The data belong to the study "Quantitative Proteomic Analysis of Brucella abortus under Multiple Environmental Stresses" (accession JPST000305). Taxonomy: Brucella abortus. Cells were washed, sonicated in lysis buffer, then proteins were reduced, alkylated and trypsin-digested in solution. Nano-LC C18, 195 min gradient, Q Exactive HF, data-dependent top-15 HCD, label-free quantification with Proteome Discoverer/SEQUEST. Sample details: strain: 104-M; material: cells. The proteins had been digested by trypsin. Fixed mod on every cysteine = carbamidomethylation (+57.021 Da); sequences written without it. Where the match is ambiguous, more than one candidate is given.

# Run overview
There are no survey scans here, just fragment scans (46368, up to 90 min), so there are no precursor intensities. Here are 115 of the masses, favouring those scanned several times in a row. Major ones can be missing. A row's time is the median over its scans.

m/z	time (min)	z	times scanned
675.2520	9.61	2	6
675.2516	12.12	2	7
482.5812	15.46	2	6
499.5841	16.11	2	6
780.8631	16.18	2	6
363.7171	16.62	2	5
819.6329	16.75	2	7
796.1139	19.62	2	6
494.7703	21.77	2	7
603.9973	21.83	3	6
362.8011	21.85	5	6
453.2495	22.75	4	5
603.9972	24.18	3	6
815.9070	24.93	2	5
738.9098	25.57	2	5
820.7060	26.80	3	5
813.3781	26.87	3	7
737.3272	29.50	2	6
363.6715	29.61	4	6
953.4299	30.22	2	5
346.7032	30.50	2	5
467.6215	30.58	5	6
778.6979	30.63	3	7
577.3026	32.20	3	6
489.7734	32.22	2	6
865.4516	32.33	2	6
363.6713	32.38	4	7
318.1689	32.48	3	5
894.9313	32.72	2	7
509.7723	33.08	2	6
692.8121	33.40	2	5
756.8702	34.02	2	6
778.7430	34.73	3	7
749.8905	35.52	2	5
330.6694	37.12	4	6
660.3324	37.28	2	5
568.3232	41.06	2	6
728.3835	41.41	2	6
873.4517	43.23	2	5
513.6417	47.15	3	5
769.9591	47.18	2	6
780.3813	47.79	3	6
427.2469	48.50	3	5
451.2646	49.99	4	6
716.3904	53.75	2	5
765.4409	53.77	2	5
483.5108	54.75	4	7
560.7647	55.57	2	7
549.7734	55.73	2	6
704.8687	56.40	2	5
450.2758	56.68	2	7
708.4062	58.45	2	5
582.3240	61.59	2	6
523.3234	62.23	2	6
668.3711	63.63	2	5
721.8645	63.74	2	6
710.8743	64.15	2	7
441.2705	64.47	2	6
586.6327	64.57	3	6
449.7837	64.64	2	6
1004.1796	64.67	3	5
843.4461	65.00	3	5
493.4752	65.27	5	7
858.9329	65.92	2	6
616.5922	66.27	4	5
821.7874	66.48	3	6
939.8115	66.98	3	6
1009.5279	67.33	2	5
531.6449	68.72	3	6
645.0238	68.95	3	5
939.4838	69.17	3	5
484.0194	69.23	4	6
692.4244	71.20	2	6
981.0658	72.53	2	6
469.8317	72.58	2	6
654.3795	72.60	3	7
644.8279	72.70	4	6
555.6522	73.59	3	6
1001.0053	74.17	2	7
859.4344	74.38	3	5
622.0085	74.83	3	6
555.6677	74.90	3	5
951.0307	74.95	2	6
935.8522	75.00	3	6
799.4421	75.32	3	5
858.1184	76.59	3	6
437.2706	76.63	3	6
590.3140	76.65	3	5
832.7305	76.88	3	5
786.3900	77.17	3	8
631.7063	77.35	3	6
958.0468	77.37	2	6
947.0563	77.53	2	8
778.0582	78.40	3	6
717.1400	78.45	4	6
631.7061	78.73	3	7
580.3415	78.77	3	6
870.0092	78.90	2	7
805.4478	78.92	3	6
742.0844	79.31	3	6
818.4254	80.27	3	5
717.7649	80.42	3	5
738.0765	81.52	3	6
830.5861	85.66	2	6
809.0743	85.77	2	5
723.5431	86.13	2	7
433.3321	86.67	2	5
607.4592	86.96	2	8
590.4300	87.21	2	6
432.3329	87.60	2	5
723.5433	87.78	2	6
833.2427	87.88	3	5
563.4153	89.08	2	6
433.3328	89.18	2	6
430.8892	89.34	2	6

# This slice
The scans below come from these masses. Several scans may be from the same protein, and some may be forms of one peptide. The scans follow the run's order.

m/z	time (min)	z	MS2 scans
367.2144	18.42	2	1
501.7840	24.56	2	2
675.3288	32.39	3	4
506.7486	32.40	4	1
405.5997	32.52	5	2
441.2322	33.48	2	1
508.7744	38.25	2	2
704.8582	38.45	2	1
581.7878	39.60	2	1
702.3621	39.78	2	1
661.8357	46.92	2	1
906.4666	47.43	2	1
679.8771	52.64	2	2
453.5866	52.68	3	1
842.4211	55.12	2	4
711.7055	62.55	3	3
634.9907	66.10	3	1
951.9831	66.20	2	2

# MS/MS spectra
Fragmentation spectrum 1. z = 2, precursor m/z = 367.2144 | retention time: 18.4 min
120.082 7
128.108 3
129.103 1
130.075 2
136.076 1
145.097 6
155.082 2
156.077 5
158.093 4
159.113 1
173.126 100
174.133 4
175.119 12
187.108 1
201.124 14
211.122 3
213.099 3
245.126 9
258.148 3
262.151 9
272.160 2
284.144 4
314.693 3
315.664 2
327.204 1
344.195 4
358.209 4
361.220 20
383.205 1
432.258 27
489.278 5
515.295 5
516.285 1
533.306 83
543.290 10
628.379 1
Best match: SLTAVSR (near certain, 99%)
Fragment assignments:
120.082 7 ?
128.108 3 ?
129.103 1 ?
130.075 2 ?
136.076 1 ?
145.097 6 ?
155.082 2 ?
156.077 5 ?
158.093 4 y1-NH3
159.113 1 int VS-CO
173.126 100 a2
174.133 4 ?
175.119 12 y1
187.108 1 int VS
201.124 14 b2
211.122 3 ?
213.099 3 ?
245.126 9 y2-NH3
258.148 3 y5-H2O++
262.151 9 y2
272.160 2 int TAV
284.144 4 ?
314.693 3 y6-H2O++
315.664 2 ?
327.204 1 ?
344.195 4 y3-NH3
358.209 4 parent-H2O++
361.220 20 y3
383.205 1 ?
432.258 27 y4
489.278 5 ?
515.295 5 y5-H2O
516.285 1 ?
533.306 83 y5
543.290 10 ?
628.379 1 y6-H2O

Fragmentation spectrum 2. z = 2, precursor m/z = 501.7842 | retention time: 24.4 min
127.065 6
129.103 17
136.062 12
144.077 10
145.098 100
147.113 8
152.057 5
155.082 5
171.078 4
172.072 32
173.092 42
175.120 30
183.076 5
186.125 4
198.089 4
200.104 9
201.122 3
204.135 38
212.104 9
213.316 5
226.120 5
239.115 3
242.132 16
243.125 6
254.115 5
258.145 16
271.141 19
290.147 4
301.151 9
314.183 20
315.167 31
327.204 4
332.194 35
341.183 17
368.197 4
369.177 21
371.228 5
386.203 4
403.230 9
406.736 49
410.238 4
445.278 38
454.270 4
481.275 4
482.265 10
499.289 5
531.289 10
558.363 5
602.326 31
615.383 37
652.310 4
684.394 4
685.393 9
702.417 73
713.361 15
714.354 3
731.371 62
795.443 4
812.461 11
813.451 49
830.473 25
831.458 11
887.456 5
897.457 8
Best match: TAQSGLLQGK (near certain, 99%)
Fragment assignments:
127.065 6 ?
129.103 17 y1-H2O
136.062 12 ?
144.077 10 ?
145.098 100 a2
147.113 8 y1
152.057 5 ?
155.082 5 b2-H2O
171.078 4 ?
172.072 32 ?
173.092 42 b2
175.120 30 ?
183.076 5 ?
186.125 4 y2-H2O
198.089 4 ?
200.104 9 int AQ
201.122 3 ?
204.135 38 y2
212.104 9 ?
213.316 5 ?
226.120 5 ?
239.115 3 ?
242.132 16 ?
243.125 6 ?
254.115 5 ?
258.145 16 int SGL
271.141 19 ?
290.147 4 ?
301.151 9 b3
314.183 20 y3-H2O
315.167 31 y3-NH3
327.204 4 ?
332.194 35 y3
341.183 17 ?
368.197 4 ?
369.177 21 ?
371.228 5 int SGLL
386.203 4 int QSGL
403.230 9 ?
406.736 49 y8-H2O++
410.238 4 ?
445.278 38 y4
454.270 4 ?
481.275 4 ?
482.265 10 ?
499.289 5 ?
531.289 10 ?
558.363 5 y5
602.326 31 ?
615.383 37 y6
652.310 4 ?
684.394 4 ?
685.393 9 y7-NH3
702.417 73 y7
713.361 15 ?
714.354 3 ?
731.371 62 ?
795.443 4 ?
812.461 11 y8-H2O
813.451 49 y8-NH3
830.473 25 y8
831.458 11 ?
887.456 5 ?
897.457 8 ?
Probable co-eluting peptide: NGVEAQLDR (2+), giving b2 172.072, y1 175.120, b3 271.141, y2 290.147, y3 403.230, y4 531.289, y5 602.326, y6 731.371, y8 887.456

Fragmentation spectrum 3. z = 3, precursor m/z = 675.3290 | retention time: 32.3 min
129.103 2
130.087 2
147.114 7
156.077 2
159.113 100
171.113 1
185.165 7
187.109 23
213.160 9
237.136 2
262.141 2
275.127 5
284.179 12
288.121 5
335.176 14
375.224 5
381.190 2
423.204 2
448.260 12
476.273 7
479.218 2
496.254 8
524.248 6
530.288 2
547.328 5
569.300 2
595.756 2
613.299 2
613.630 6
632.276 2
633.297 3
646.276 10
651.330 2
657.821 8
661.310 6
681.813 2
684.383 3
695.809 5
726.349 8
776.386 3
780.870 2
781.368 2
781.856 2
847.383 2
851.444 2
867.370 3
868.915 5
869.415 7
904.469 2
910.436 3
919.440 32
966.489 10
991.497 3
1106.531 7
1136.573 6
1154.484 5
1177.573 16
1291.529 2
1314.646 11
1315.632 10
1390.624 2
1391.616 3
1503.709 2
Best match: SVTGEVHHADSGYHVIGMK (near certain, 99%)
Fragment assignments:
129.103 2 y1-H2O
130.087 2 y1-NH3
147.114 7 y1
156.077 2 ?
159.113 100 a2
171.113 1 int IG
185.165 7 int VI-CO
187.109 23 b2
213.160 9 int VI
237.136 2 int VH
262.141 2 ?
275.127 5 int HH
284.179 12 ?
288.121 5 int TGE
335.176 14 y3
375.224 5 ?
381.190 2 ?
423.204 2 ?
448.260 12 y4
476.273 7 ?
479.218 2 ?
496.254 8 y9++
524.248 6 ?
530.288 2 ?
547.328 5 y5
569.300 2 ?
595.756 2 ?
613.299 2 y17+++
613.630 6 ?
632.276 2 ?
633.297 3 ?
646.276 10 ?
651.330 2 ?
657.821 8 y12++
661.310 6 ?
681.813 2 ?
684.383 3 y6
695.809 5 ?
726.349 8 y13++
776.386 3 ?
780.870 2 ?
781.368 2 ?
781.856 2 ?
847.383 2 ?
851.444 2 ?
867.370 3 ?
868.915 5 y16++
869.415 7 y16++ isotope
904.469 2 y8
910.436 3 y17-H2O++
919.440 32 y17++
966.489 10 ?
991.497 3 y9
1106.531 7 y10
1136.573 6 ?
1154.484 5 ?
1177.573 16 y11
1291.529 2 ?
1314.646 11 y12
1315.632 10 ?
1390.624 2 ?
1391.616 3 ?
1503.709 2 ?

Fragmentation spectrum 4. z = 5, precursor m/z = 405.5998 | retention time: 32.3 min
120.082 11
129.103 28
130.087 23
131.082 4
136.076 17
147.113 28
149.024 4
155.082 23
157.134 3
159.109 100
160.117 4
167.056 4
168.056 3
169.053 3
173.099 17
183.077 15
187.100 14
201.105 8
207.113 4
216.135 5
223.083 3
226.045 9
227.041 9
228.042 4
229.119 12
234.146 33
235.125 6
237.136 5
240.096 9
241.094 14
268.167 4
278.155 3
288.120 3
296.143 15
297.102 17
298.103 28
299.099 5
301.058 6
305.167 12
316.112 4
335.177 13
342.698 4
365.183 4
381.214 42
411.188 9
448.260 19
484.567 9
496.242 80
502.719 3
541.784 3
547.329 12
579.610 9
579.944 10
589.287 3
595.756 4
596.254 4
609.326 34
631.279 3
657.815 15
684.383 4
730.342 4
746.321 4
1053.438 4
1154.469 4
The same neutral mass as scan 3, at another charge and at about the same time. The peaks in common include scan 3's y1, y3, y4, y5, y6 and y12++.
Best match: SVTGEVHHADSGYHVIGMK (near certain, 99%)
Fragment assignments:
120.082 11 ?
129.103 28 y1-H2O
130.087 23 y1-NH3
131.082 4 ?
136.076 17 imm Y
147.113 28 y1
149.024 4 ?
155.082 23 ?
157.134 3 ?
159.109 100 ?
160.117 4 ?
167.056 4 ?
168.056 3 ?
169.053 3 ?
173.099 17 ?
183.077 15 ?
187.100 14 ?
201.105 8 ?
207.113 4 ?
216.135 5 ?
223.083 3 ?
226.045 9 ?
227.041 9 ?
228.042 4 ?
229.119 12 ?
234.146 33 ?
235.125 6 ?
237.136 5 ?
240.096 9 ?
241.094 14 ?
268.167 4 ?
278.155 3 y2
288.120 3 ?
296.143 15 ?
297.102 17 ?
298.103 28 ?
299.099 5 ?
301.058 6 ?
305.167 12 ?
316.112 4 ?
335.177 13 y3
342.698 4 y6++
365.183 4 ?
381.214 42 ?
411.188 9 ?
448.260 19 y4
484.567 9 y13+++
496.242 80 ?
502.719 3 ?
541.784 3 ?
547.329 12 y5
579.610 9 y16+++
579.944 10 y16+++ isotope
589.287 3 y11++
595.756 4 ?
596.254 4 ?
609.326 34 ?
631.279 3 ?
657.815 15 y12++
684.383 4 y6
730.342 4 ?
746.321 4 ?
1053.438 4 ?
1154.469 4 ?

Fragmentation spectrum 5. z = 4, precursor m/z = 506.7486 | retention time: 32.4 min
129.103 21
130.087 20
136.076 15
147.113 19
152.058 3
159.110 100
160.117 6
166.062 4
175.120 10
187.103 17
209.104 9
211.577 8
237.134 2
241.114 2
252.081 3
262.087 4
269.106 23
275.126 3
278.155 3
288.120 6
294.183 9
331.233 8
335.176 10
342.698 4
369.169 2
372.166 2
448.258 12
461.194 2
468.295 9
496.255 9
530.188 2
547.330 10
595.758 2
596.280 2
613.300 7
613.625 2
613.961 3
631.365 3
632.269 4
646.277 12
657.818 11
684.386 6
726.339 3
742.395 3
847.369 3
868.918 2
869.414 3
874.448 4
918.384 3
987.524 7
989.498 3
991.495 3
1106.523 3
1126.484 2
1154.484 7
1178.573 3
The same neutral mass as scan 3, in a different charge state and at about the same time. Shared peaks include scan 3's y6, y9, y9++, y10, y12++, y13++, y16++ and y17+++.
Best match: SVTGEVHHADSGYHVIGMK (near certain, 99%)
Fragment assignments:
129.103 21 y1-H2O
130.087 20 y1-NH3
136.076 15 imm Y
147.113 19 y1
152.058 3 ?
159.110 100 a2
160.117 6 ?
166.062 4 ?
175.120 10 ?
187.103 17 ?
209.104 9 int HA
211.577 8 ?
237.134 2 int VH
241.114 2 ?
252.081 3 ?
262.087 4 ?
269.106 23 ?
275.126 3 int HH
278.155 3 y2
288.120 6 int TGE
294.183 9 ?
331.233 8 ?
335.176 10 y3
342.698 4 y6++
369.169 2 ?
372.166 2 ?
448.258 12 y4
461.194 2 ?
468.295 9 ?
496.255 9 y9++
530.188 2 ?
547.330 10 y5
595.758 2 ?
596.280 2 ?
613.300 7 y17+++
613.625 2 ?
613.961 3 ?
631.365 3 ?
632.269 4 ?
646.277 12 ?
657.818 11 y12++
684.386 6 y6
726.339 3 y13++
742.395 3 ?
847.369 3 ?
868.918 2 y16++
869.414 3 y16++ isotope
874.448 4 ?
918.384 3 ?
987.524 7 ?
989.498 3 ?
991.495 3 y9
1106.523 3 y10
1126.484 2 ?
1154.484 7 ?
1178.573 3 ?
Probable co-eluting peptide: MHTCLDQYHALK (3+), giving b2 269.106, y3 331.233, y4 468.295, b4 530.188, y7 874.448, y8 987.524

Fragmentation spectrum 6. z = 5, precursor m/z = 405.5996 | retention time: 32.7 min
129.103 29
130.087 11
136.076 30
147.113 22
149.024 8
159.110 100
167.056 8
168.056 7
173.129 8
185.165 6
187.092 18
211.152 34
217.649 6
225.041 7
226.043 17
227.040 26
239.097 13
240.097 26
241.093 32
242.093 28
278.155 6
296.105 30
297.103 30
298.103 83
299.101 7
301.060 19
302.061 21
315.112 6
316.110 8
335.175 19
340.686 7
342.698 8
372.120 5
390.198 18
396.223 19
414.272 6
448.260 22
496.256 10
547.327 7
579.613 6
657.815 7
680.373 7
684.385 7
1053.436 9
Same precursor as scan 4 and at about the same time. The peaks in common include that scan's y2, y3, y4, y5, y6, y6++, y12++ and y16+++.
Best match: SVTGEVHHADSGYHVIGMK (near certain, 99%)
Fragment assignments:
129.103 29 y1-H2O
130.087 11 y1-NH3
136.076 30 imm Y
147.113 22 y1
149.024 8 ?
159.110 100 a2
167.056 8 ?
168.056 7 ?
173.129 8 ?
185.165 6 ?
187.092 18 ?
211.152 34 ?
217.649 6 ?
225.041 7 ?
226.043 17 ?
227.040 26 ?
239.097 13 ?
240.097 26 ?
241.093 32 ?
242.093 28 ?
278.155 6 y2
296.105 30 ?
297.103 30 ?
298.103 83 ?
299.101 7 ?
301.060 19 ?
302.061 21 ?
315.112 6 ?
316.110 8 ?
335.175 19 y3
340.686 7 ?
342.698 8 y6++
372.120 5 ?
390.198 18 ?
396.223 19 ?
414.272 6 ?
448.260 22 y4
496.256 10 y9++
547.327 7 y5
579.613 6 y16+++
657.815 7 y12++
680.373 7 ?
684.385 7 y6
1053.436 9 ?

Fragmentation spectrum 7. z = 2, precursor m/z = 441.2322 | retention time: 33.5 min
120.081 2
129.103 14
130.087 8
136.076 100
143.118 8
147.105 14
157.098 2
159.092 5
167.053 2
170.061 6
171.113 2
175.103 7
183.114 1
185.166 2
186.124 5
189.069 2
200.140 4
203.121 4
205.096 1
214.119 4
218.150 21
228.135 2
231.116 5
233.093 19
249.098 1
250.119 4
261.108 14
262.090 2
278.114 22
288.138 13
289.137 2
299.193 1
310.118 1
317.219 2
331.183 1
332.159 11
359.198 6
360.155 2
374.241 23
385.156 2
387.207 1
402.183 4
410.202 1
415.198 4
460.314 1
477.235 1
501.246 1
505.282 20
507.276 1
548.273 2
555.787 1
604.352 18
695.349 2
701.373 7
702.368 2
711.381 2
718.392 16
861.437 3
Best match: YNVMGVAK (near certain, 99%)
Fragment assignments:
120.081 2 ?
129.103 14 y1-H2O
130.087 8 y1-NH3
136.076 100 imm Y
143.118 8 int VA-CO
147.105 14 ?
157.098 2 int GV
159.092 5 ?
167.053 2 ?
170.061 6 ?
171.113 2 int VA
175.103 7 ?
183.114 1 ?
185.166 2 ?
186.124 5 int NV-CO
189.069 2 int MG
200.140 4 y2-H2O
203.121 4 int VM-CO
205.096 1 ?
214.119 4 int NV
218.150 21 y2
228.135 2 int GVA
231.116 5 int VM
233.093 19 ?
249.098 1 ?
250.119 4 a2
261.108 14 ?
262.090 2 ?
278.114 22 b2
288.138 13 int VMG
289.137 2 ?
299.193 1 ?
310.118 1 ?
317.219 2 y3
331.183 1 ?
332.159 11 ?
359.198 6 ?
360.155 2 b3-NH3
374.241 23 y4
385.156 2 ?
387.207 1 int VMGV
402.183 4 int NVMG
410.202 1 ?
415.198 4 ?
460.314 1 ?
477.235 1 ?
501.246 1 ?
505.282 20 y5
507.276 1 ?
548.273 2 ?
555.787 1 ?
604.352 18 y6
695.349 2 ?
701.373 7 y7-NH3
702.368 2 ?
711.381 2 ?
718.392 16 y7
861.437 3 ?

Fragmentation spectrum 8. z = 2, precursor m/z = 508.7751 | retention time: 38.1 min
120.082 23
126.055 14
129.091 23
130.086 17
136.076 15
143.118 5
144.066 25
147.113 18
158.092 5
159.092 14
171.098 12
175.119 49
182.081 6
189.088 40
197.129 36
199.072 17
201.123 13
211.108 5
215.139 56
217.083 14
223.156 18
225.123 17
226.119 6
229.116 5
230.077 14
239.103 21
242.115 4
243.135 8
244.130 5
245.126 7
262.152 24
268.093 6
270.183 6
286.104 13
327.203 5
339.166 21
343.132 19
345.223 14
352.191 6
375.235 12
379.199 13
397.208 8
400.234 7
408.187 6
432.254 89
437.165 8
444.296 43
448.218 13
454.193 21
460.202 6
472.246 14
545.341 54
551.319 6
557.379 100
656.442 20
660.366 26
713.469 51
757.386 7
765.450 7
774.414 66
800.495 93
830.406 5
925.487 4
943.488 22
Best match: ELNDLGISR (near certain, 99%)
Fragment assignments:
120.082 23 ?
126.055 14 ?
129.091 23 ?
130.086 17 ?
136.076 15 ?
143.118 5 ?
144.066 25 ?
147.113 18 ?
158.092 5 y1-NH3
159.092 14 ?
171.098 12 ?
175.119 49 y1
182.081 6 ?
189.088 40 ?
197.129 36 ?
199.072 17 ?
201.123 13 ?
211.108 5 ?
215.139 56 a2
217.083 14 ?
223.156 18 ?
225.123 17 b2-H2O
226.119 6 ?
229.116 5 ?
230.077 14 ?
239.103 21 ?
242.115 4 ?
243.135 8 b2
244.130 5 ?
245.126 7 y2-NH3
262.152 24 y2
268.093 6 ?
270.183 6 ?
286.104 13 ?
327.203 5 ?
339.166 21 b3-H2O
343.132 19 ?
345.223 14 ?
352.191 6 ?
375.235 12 y3
379.199 13 y7-NH3++
397.208 8 ?
400.234 7 ?
408.187 6 ?
432.254 89 y4
437.165 8 ?
444.296 43 ?
448.218 13 ?
454.193 21 b4-H2O
460.202 6 ?
472.246 14 ?
545.341 54 y5
551.319 6 ?
557.379 100 ?
656.442 20 ?
660.366 26 y6
713.469 51 ?
757.386 7 y7-NH3
765.450 7 ?
774.414 66 y7
800.495 93 ?
830.406 5 ?
925.487 4 ?
943.488 22 ?
Probable co-eluting peptide: DTSGVLVVAR (2+), giving b2 217.083, y3 345.223, y4 444.296, b5 460.202, y5 557.379, y6 656.442, y7 713.469, y8 800.495

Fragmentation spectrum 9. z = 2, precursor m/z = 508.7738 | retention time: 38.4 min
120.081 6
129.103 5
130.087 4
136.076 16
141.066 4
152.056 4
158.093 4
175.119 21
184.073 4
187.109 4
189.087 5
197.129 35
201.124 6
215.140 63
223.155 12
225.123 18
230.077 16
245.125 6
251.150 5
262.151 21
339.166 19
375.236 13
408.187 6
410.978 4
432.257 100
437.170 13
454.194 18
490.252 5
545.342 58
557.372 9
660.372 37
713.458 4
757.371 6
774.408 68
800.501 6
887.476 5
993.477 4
Same precursor as scan 8 and at about the same time. The peaks in common include scan 8's y1, y2, y3, y4, y5, y6 and y7.
Best match: ELNDLGISR (near certain, 99%)
Fragment assignments:
120.081 6 ?
129.103 5 ?
130.087 4 ?
136.076 16 ?
141.066 4 ?
152.056 4 ?
158.093 4 y1-NH3
175.119 21 y1
184.073 4 ?
187.109 4 ?
189.087 5 ?
197.129 35 ?
201.124 6 int IS
215.140 63 a2
223.155 12 ?
225.123 18 b2-H2O
230.077 16 int ND
245.125 6 y2-NH3
251.150 5 ?
262.151 21 y2
339.166 19 b3-H2O
375.236 13 y3
408.187 6 ?
410.978 4 ?
432.257 100 y4
437.170 13 ?
454.194 18 b4-H2O
490.252 5 ?
545.342 58 y5
557.372 9 ?
660.372 37 y6
713.458 4 ?
757.371 6 ?
774.408 68 y7
800.501 6 ?
887.476 5 ?
993.477 4 ?

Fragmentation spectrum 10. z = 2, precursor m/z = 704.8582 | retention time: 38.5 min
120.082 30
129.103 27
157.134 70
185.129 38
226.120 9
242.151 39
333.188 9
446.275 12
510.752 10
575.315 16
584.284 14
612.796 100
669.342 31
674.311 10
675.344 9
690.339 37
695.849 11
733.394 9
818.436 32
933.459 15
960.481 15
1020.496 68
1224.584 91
Best match: AIGFSDKDELTGR (near certain, 99%)
Fragment assignments:
120.082 30 imm F
129.103 27 ?
157.134 70 a2
185.129 38 b2
226.120 9 ?
242.151 39 b3
333.188 9 y3
446.275 12 y4
510.752 10 y9++
575.315 16 y5
584.284 14 y10++
612.796 100 y11++
669.342 31 y12++
674.311 10 ?
675.344 9 ?
690.339 37 y6
695.849 11 parent-H2O++
733.394 9 ?
818.436 32 y7
933.459 15 y8
960.481 15 ?
1020.496 68 y9
1224.584 91 y11

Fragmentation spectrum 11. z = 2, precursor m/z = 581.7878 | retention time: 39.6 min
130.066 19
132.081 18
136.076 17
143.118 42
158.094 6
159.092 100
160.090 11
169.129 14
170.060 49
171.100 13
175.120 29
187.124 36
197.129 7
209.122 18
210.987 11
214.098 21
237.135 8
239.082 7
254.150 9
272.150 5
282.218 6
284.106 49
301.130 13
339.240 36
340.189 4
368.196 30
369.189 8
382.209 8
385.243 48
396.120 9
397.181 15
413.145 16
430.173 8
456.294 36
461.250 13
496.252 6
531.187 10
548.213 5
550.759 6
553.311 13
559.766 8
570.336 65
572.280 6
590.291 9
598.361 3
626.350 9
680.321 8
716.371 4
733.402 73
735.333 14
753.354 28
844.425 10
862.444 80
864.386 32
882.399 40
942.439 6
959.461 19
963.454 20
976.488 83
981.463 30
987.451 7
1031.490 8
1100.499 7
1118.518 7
Best match: WNEYNAPLR (near certain, 99%)
Fragment assignments:
130.066 19 ?
132.081 18 ?
136.076 17 imm Y
143.118 42 ?
158.094 6 y1-NH3
159.092 100 imm W
160.090 11 ?
169.129 14 ?
170.060 49 ?
171.100 13 ?
175.120 29 y1
187.124 36 ?
197.129 7 ?
209.122 18 ?
210.987 11 ?
214.098 21 ?
237.135 8 ?
239.082 7 ?
254.150 9 ?
272.150 5 ?
282.218 6 ?
284.106 49 b2-NH3
301.130 13 b2
339.240 36 ?
340.189 4 ?
368.196 30 ?
369.189 8 ?
382.209 8 ?
385.243 48 ?
396.120 9 ?
397.181 15 ?
413.145 16 b3-NH3
430.173 8 b3
456.294 36 y4
461.250 13 ?
496.252 6 ?
531.187 10 ?
548.213 5 ?
550.759 6 ?
553.311 13 y5-NH3
559.766 8 ?
570.336 65 y5
572.280 6 ?
590.291 9 ?
598.361 3 ?
626.350 9 ?
680.321 8 ?
716.371 4 y6-NH3
733.402 73 y6
735.333 14 ?
753.354 28 ?
844.425 10 ?
862.444 80 y7
864.386 32 ?
882.399 40 ?
942.439 6 ?
959.461 19 y8-NH3
963.454 20 ?
976.488 83 y8
981.463 30 ?
987.451 7 ?
1031.490 8 ?
1100.499 7 ?
1118.518 7 ?

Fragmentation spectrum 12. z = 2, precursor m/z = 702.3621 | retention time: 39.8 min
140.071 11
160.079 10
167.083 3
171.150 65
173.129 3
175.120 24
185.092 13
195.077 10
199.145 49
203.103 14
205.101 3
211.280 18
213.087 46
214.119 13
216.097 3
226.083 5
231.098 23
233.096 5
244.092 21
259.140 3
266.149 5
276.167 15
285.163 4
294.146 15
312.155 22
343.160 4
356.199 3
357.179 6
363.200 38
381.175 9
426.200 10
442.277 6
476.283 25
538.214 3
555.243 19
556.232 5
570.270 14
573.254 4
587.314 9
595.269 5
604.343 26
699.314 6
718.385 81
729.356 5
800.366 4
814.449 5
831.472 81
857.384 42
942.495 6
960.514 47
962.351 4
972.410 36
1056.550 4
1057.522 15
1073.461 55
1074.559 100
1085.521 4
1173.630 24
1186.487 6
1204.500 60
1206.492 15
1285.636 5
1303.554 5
Best match: ETVNELNQLSTR (near certain, 99%)
Fragment assignments:
140.071 11 ?
160.079 10 ?
167.083 3 ?
171.150 65 ?
173.129 3 ?
175.120 24 y1
185.092 13 ?
195.077 10 ?
199.145 49 ?
203.103 14 a2
205.101 3 ?
211.280 18 ?
213.087 46 b2-H2O
214.119 13 int VN
216.097 3 int NE-CO
226.083 5 int NE-H2O
231.098 23 b2
233.096 5 ?
244.092 21 int NE
259.140 3 y2-NH3
266.149 5 ?
276.167 15 y2
285.163 4 ?
294.146 15 ?
312.155 22 b3-H2O
343.160 4 int VNE
356.199 3 ?
357.179 6 int NEL
363.200 38 y3
381.175 9 ?
426.200 10 b4-H2O
442.277 6 ?
476.283 25 y4
538.214 3 ?
555.243 19 b5-H2O
556.232 5 b5-NH3
570.270 14 ?
573.254 4 b5
587.314 9 y10++
595.269 5 ?
604.343 26 y5
699.314 6 ?
718.385 81 y6
729.356 5 ?
800.366 4 ?
814.449 5 y7-NH3
831.472 81 y7
857.384 42 ?
942.495 6 y8-H2O
960.514 47 y8
962.351 4 ?
972.410 36 ?
1056.550 4 y9-H2O
1057.522 15 y9-NH3
1073.461 55 ?
1074.559 100 y9
1085.521 4 ?
1173.630 24 y10
1186.487 6 ?
1204.500 60 ?
1206.492 15 ?
1285.636 5 ?
1303.554 5 ?
Probable co-eluting peptide: VVMTDGTEYMTR (2+), giving b2 199.145, y4 570.270, y5 699.314, y6 800.366, y7 857.384, y8 972.410, y9 1073.461, y10 1204.500

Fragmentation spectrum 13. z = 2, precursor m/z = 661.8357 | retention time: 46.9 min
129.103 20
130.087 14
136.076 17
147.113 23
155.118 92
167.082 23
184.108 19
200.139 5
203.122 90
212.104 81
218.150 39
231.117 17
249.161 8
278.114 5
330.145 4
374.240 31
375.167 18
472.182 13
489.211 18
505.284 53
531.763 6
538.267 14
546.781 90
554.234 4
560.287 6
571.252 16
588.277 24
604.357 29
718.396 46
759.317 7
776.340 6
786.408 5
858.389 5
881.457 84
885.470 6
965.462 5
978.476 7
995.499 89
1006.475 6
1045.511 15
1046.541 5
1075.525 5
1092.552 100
Relative to scan 7, the neutral mass is about 441.21 Da heavier. The peaks in common include scan 7's y2, y4, y5 and y7.
Best match: VMPNYNVMGVAK (near certain, 99%)
Fragment assignments:
129.103 20 y1-H2O
130.087 14 y1-NH3
136.076 17 imm Y
147.113 23 y1
155.118 92 ?
167.082 23 ?
184.108 19 int PN-CO
200.139 5 y2-H2O
203.122 90 a2
212.104 81 int PN
218.150 39 y2
231.117 17 b2
249.161 8 ?
278.114 5 int NY
330.145 4 ?
374.240 31 y4
375.167 18 int PNY
472.182 13 ?
489.211 18 int PNYN
505.284 53 y5
531.763 6 ?
538.267 14 y10-NH3++
546.781 90 y10++
554.234 4 ?
560.287 6 ?
571.252 16 ?
588.277 24 int PNYNV
604.357 29 ?
718.396 46 y7
759.317 7 ?
776.340 6 ?
786.408 5 ?
858.389 5 ?
881.457 84 y8
885.470 6 ?
965.462 5 ?
978.476 7 y9-NH3
995.499 89 y9
1006.475 6 ?
1045.511 15 ?
1046.541 5 ?
1075.525 5 y10-NH3
1092.552 100 y10

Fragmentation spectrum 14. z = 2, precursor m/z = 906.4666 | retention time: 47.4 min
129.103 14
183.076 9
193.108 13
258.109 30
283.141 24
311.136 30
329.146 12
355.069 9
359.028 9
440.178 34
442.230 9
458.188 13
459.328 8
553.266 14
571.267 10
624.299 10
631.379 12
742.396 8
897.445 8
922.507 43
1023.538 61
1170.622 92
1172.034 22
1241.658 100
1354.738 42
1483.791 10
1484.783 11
Best match: EAGAELAFTYQGDALKK (near certain, 99%)
Fragment assignments:
129.103 14 y1-H2O
183.076 9 b2-H2O
193.108 13 ?
258.109 30 b3
283.141 24 ?
311.136 30 b4-H2O
329.146 12 b4
355.069 9 ?
359.028 9 ?
440.178 34 b5-H2O
442.230 9 ?
458.188 13 b5
459.328 8 y4
553.266 14 b6-H2O
571.267 10 b6
624.299 10 b7-H2O
631.379 12 y6
742.396 8 y13++
897.445 8 parent-H2O++
922.507 43 y8
1023.538 61 y9
1170.622 92 y10
1172.034 22 ?
1241.658 100 y11
1354.738 42 y12
1483.791 10 y13
1484.783 11 y13 isotope

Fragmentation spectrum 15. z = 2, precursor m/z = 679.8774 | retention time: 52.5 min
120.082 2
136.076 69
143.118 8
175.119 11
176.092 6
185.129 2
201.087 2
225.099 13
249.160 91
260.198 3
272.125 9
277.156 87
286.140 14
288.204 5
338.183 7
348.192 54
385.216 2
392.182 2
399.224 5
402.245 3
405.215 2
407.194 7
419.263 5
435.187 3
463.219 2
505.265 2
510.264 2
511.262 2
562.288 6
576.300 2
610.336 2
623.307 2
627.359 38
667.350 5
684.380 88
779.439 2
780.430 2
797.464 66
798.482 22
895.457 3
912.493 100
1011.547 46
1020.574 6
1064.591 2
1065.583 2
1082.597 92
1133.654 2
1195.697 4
Best match: YLAVDLGPQNIR (near certain, 99%)
Fragment assignments:
120.082 2 ?
136.076 69 imm Y
143.118 8 ?
175.119 11 y1
176.092 6 ?
185.129 2 int LA
201.087 2 ?
225.099 13 ?
249.160 91 a2
260.198 3 ?
272.125 9 ?
277.156 87 b2
286.140 14 int AVD
288.204 5 y2
338.183 7 ?
348.192 54 b3
385.216 2 y3-NH3
392.182 2 ?
399.224 5 int LAVD
402.245 3 y3
405.215 2 ?
407.194 7 ?
419.263 5 ?
435.187 3 ?
463.219 2 ?
505.265 2 ?
510.264 2 ?
511.262 2 ?
562.288 6 b5
576.300 2 ?
610.336 2 y5-NH3
623.307 2 ?
627.359 38 y5
667.350 5 y6-NH3
684.380 88 y6
779.439 2 ?
780.430 2 ?
797.464 66 y7
798.482 22 ?
895.457 3 y8-NH3
912.493 100 y8
1011.547 46 ?
1020.574 6 ?
1064.591 2 y10-H2O
1065.583 2 ?
1082.597 92 y10
1133.654 2 ?
1195.697 4 ?

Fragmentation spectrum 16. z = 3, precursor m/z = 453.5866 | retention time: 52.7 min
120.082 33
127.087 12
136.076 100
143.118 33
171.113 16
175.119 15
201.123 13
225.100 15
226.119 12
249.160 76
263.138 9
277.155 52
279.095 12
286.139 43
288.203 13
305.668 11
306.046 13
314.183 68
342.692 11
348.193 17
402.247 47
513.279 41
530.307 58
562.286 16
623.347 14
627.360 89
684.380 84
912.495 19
The same neutral mass as scan 15, at another charge and at about the same time. The peaks in common include scan 15's b3, b5, y1, y2, y3, y5, y6 and y8.
Best match: YLAVDLGPQNIR (near certain, 99%)
Fragment assignments:
120.082 33 ?
127.087 12 ?
136.076 100 imm Y
143.118 33 int AV-CO
171.113 16 int AV
175.119 15 y1
201.123 13 ?
225.100 15 ?
226.119 12 int PQ
249.160 76 a2
263.138 9 ?
277.155 52 b2
279.095 12 ?
286.139 43 int AVD
288.203 13 y2
305.668 11 y5-NH3++
306.046 13 ?
314.183 68 y5++
342.692 11 y6++
348.193 17 b3
402.247 47 y3
513.279 41 y4-NH3
530.307 58 y4
562.286 16 b5
623.347 14 ?
627.360 89 y5
684.380 84 y6
912.495 19 y8

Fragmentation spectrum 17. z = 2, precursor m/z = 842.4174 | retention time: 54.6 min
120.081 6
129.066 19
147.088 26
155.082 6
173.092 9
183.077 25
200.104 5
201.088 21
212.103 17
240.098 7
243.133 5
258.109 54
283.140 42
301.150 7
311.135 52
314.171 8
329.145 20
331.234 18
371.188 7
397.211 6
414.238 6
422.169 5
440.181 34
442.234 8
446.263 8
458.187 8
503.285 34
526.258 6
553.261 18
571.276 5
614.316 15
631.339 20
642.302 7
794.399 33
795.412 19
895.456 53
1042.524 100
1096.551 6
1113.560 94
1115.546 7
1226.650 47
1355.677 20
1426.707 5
Relative to scan 14, this peptide measures about 128.10 Da lighter. The peaks in common include that scan's b3, b4, b5 and b6. Shifted by that mass: that scan's y4 to 331.234 (y3 here), y6 to 503.285 (y5 here), y8 to 794.399 (y7 here), y9 to 895.456 (y8 here), y10 to 1042.524 (y9 here).
Best match: EAGAELAFTYQGDALK (near certain, 99%)
Fragment assignments:
120.081 6 imm F
129.066 19 int AG
147.088 26 ?
155.082 6 ?
173.092 9 a2
183.077 25 b2-H2O
200.104 5 int AGA
201.088 21 b2
212.103 17 ?
240.098 7 b3-H2O
243.133 5 int EL
258.109 54 b3
283.140 42 ?
301.150 7 a4
311.135 52 b4-H2O
314.171 8 int AEL
329.145 20 b4
331.234 18 y3
371.188 7 ?
397.211 6 ?
414.238 6 ?
422.169 5 ?
440.181 34 b5-H2O
442.234 8 ?
446.263 8 y4
458.187 8 b5
503.285 34 y5
526.258 6 ?
553.261 18 b6-H2O
571.276 5 b6
614.316 15 y6-NH3
631.339 20 y6
642.302 7 b7
794.399 33 y7
795.412 19 ?
895.456 53 y8
1042.524 100 y9
1096.551 6 y10-NH3
1113.560 94 y10
1115.546 7 ?
1226.650 47 y11
1355.677 20 y12
1426.707 5 y13

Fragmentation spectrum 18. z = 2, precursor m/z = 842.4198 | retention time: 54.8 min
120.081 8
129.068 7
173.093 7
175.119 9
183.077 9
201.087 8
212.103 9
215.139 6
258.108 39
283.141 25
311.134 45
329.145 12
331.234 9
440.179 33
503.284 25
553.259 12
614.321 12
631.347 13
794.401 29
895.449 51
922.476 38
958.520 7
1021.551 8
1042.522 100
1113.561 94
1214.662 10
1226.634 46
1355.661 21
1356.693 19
The same precursor as scan 17 and at about the same time. The peaks in common include scan 17's y5, y6, y7, y8, y9, y10, y11 and y12.
Best match: EAGAELAFTYQGDALK (near certain, 99%)
Fragment assignments:
120.081 8 imm F
129.068 7 int AG
173.093 7 a2
175.119 9 ?
183.077 9 b2-H2O
201.087 8 b2
212.103 9 ?
215.139 6 ?
258.108 39 b3
283.141 25 ?
311.134 45 b4-H2O
329.145 12 b4
331.234 9 y3
440.179 33 b5-H2O
503.284 25 y5
553.259 12 b6-H2O
614.321 12 y6-NH3
631.347 13 y6
794.401 29 y7
895.449 51 y8
922.476 38 ?
958.520 7 ?
1021.551 8 ?
1042.522 100 y9
1113.561 94 y10
1214.662 10 ?
1226.634 46 y11
1355.661 21 y12
1356.693 19 ?

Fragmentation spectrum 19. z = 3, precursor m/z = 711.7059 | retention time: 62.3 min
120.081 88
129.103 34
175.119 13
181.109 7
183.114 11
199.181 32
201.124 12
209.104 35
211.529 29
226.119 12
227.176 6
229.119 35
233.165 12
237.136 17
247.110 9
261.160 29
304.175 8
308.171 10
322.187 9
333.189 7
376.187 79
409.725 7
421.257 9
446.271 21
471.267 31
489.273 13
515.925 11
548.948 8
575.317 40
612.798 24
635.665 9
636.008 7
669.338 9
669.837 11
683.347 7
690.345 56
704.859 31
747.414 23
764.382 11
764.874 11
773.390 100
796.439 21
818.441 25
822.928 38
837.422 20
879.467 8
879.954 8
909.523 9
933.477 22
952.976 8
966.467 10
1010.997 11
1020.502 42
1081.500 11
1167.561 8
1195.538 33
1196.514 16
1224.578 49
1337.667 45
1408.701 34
Relative to scan 10, the neutral mass is about 724.39 Da heavier. Shared peaks include scan 10's y5, y6, y7, y8, y9, y11, y11++ and y12++. Shifted by that mass: scan 10's b2 to 909.523 (b8 here).
Best match: LDFLVHAIGFSDKDELTGR (near certain, 99%)
Fragment assignments:
120.081 88 imm F
129.103 34 ?
175.119 13 y1
181.109 7 int HA-CO
183.114 11 ?
199.181 32 ?
201.124 12 a2
209.104 35 int HA
211.529 29 ?
226.119 12 ?
227.176 6 ?
229.119 35 b2
233.165 12 int FL-CO
237.136 17 int VH
247.110 9 ?
261.160 29 int FL
304.175 8 ?
308.171 10 int VHA
322.187 9 int HAI
333.189 7 y3
376.187 79 b3
409.725 7 y7++
421.257 9 int LVHA
446.271 21 y4
471.267 31 b4-H2O
489.273 13 b4
515.925 11 ?
548.948 8 ?
575.317 40 y5
612.798 24 y11++
635.665 9 y17+++
636.008 7 ?
669.338 9 y12++
669.837 11 y12++ isotope
683.347 7 ?
690.345 56 y6
704.859 31 y13++
747.414 23 ?
764.382 11 y14-H2O++
764.874 11 y14-NH3++
773.390 100 y14++
796.439 21 b7
818.441 25 y7
822.928 38 y15++
837.422 20 ?
879.467 8 y16++
879.954 8 ?
909.523 9 b8
933.477 22 y8
952.976 8 ?
966.467 10 ?
1010.997 11 ?
1020.502 42 y9
1081.500 11 ?
1167.561 8 y10
1195.538 33 ?
1196.514 16 ?
1224.578 49 y11
1337.667 45 y12
1408.701 34 y13

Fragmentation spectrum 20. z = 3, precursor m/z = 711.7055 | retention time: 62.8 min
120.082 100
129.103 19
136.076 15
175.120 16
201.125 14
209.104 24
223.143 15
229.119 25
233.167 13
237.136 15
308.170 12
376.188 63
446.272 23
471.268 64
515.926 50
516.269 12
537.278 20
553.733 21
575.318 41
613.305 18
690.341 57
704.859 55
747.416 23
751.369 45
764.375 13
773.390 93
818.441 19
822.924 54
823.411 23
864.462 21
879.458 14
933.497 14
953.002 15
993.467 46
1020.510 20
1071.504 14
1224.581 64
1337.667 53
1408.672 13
The same precursor as scan 19 and at about the same time. Recurring here: scan 19's y7, y9, y11, y12, y13++, y14++, y15++ and y16++.
Best match: LDFLVHAIGFSDKDELTGR (near certain, 99%)
Fragment assignments:
120.082 100 imm F
129.103 19 ?
136.076 15 ?
175.120 16 y1
201.125 14 a2
209.104 24 int HA
223.143 15 ?
229.119 25 b2
233.167 13 ?
237.136 15 int VH
308.170 12 ?
376.188 63 b3
446.272 23 y4
471.268 64 b4-H2O
515.926 50 ?
516.269 12 ?
537.278 20 ?
553.733 21 ?
575.318 41 y5
613.305 18 ?
690.341 57 y6
704.859 55 y13++
747.416 23 ?
751.369 45 ?
764.375 13 y14-H2O++
773.390 93 y14++
818.441 19 y7
822.924 54 y15++
823.411 23 ?
864.462 21 ?
879.458 14 y16++
933.497 14 ?
953.002 15 y17++
993.467 46 ?
1020.510 20 y9
1071.504 14 ?
1224.581 64 y11
1337.667 53 y12
1408.672 13 ?

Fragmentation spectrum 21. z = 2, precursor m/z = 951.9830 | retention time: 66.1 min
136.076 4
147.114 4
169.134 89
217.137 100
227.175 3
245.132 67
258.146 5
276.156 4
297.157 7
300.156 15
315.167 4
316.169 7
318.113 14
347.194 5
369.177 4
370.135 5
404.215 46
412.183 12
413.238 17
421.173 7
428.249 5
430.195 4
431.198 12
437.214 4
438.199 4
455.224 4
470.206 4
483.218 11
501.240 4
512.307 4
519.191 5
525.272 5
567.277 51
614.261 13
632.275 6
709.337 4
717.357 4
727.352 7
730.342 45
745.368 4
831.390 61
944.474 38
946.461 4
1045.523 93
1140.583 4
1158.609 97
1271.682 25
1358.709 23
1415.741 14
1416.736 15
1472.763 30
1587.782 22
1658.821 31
Best match: LMADGGSILTLTYYGAEK (near certain, 99%)
Fragment assignments:
136.076 4 imm Y
147.114 4 y1
169.134 89 ?
217.137 100 a2
227.175 3 int IL
245.132 67 b2
258.146 5 y2-H2O
276.156 4 y2
297.157 7 ?
300.156 15 ?
315.167 4 int GGSI
316.169 7 b3
318.113 14 int MAD
347.194 5 y3
369.177 4 ?
370.135 5 ?
404.215 46 y4
412.183 12 ?
413.238 17 ?
421.173 7 int YGAE
428.249 5 ?
430.195 4 ?
431.198 12 b4
437.214 4 ?
438.199 4 ?
455.224 4 ?
470.206 4 b5-H2O
483.218 11 ?
501.240 4 ?
512.307 4 ?
519.191 5 ?
525.272 5 ?
567.277 51 y5
614.261 13 b7-H2O
632.275 6 b7
709.337 4 ?
717.357 4 ?
727.352 7 b8-H2O
730.342 45 y6
745.368 4 ?
831.390 61 y7
944.474 38 y8
946.461 4 ?
1045.523 93 y9
1140.583 4 y10-H2O
1158.609 97 y10
1271.682 25 y11
1358.709 23 y12
1415.741 14 y13
1416.736 15 y13 isotope
1472.763 30 y14
1587.782 22 y15
1658.821 31 y16

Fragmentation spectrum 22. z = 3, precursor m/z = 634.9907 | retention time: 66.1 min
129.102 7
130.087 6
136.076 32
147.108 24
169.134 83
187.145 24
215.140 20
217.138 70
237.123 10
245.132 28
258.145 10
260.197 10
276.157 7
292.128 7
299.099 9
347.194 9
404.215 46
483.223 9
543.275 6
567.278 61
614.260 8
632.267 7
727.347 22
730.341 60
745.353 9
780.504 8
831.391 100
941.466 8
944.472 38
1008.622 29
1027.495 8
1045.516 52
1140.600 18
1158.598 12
The same neutral mass as scan 21, in a different charge state and at about the same time. Recurring here: scan 21's y3, y4, y5, y6, y7, y8, y9 and y10.
Best match: LMADGGSILTLTYYGAEK (near certain, 99%)
Fragment assignments:
129.102 7 y1-H2O
130.087 6 y1-NH3
136.076 32 imm Y
147.108 24 ?
169.134 83 ?
187.145 24 int LT-CO
215.140 20 int LT
217.138 70 a2
237.123 10 ?
245.132 28 b2
258.145 10 y2-H2O
260.197 10 ?
276.157 7 y2
292.128 7 int YGA
299.099 9 ?
347.194 9 y3
404.215 46 y4
483.223 9 ?
543.275 6 ?
567.278 61 y5
614.260 8 b7-H2O
632.267 7 b7
727.347 22 b8-H2O
730.341 60 y6
745.353 9 b8
780.504 8 ?
831.391 100 y7
941.466 8 b10-H2O
944.472 38 y8
1008.622 29 ?
1027.495 8 y9-H2O
1045.516 52 y9
1140.600 18 y10-H2O
1158.598 12 y10

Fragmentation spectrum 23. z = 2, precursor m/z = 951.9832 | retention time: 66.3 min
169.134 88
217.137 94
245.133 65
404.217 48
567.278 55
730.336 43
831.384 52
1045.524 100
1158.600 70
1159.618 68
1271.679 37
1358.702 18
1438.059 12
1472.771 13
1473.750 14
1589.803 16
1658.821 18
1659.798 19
Same precursor as scan 21 and at about the same time. Shared peaks include that scan's y6, y7, y9, y10, y11, y12, y14 and y16.
Best match: LMADGGSILTLTYYGAEK (near certain, 99%)
Fragment assignments:
169.134 88 ?
217.137 94 a2
245.133 65 b2
404.217 48 y4
567.278 55 y5
730.336 43 y6
831.384 52 y7
1045.524 100 y9
1158.600 70 y10
1159.618 68 ?
1271.679 37 y11
1358.702 18 y12
1438.059 12 ?
1472.771 13 y14
1473.750 14 ?
1589.803 16 ?
1658.821 18 y16
1659.798 19 ?

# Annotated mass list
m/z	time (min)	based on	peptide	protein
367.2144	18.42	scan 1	SLTAVSR	fabI-1
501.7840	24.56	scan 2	TAQSGLLQGK	fabI-1
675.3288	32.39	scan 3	SVTGEVHHADSGYHVIGMK	fabI-1
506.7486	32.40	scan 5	SVTGEVHHADSGYHVIGMK	fabI-1
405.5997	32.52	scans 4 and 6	SVTGEVHHADSGYHVIGMK	fabI-1
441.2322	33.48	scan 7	YNVMGVAK	fabI-1
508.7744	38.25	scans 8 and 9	ELNDLGISR	YjiS-like domain-containing protein (Q57DL2)
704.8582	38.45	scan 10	AIGFSDKDELTGR	fabI-1
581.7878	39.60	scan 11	WNEYNAPLR	fabI-1
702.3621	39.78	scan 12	ETVNELNQLSTR	YjiS-like domain-containing protein (Q57DL2)
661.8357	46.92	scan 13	VMPNYNVMGVAK	fabI-1
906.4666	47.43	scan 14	EAGAELAFTYQGDALKK	fabI-1
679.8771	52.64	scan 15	YLAVDLGPQNIR	fabI-1
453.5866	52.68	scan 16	YLAVDLGPQNIR	fabI-1
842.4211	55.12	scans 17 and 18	EAGAELAFTYQGDALK	fabI-1
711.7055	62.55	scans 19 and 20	LDFLVHAIGFSDKDELTGR	fabI-1
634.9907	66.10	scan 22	LMADGGSILTLTYYGAEK	fabI-1
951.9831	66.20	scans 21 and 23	LMADGGSILTLTYYGAEK	fabI-1

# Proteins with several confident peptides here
- Scans 1, 2, 3, 4, 5, 6, 7, 10, 11, 13, 14, 15, 16, 17, 18, 19, 20, 21, 22 and 23: 12 peptides of Enoyl-[acyl-carrier-protein] reductase [NADH] (fabI-1, Q57EU5). These scans cover residues 2-11, 34-50, 89-107, 126-132, 137-166, 175-186, 212-220 and 242-260 of its 272 residues.
- Scans 8, 9 and 12: 2 peptides of YjiS-like domain-containing protein (BruAb1_0907, Q57DL2). These scans cover residues 15-35 of its 48 residues.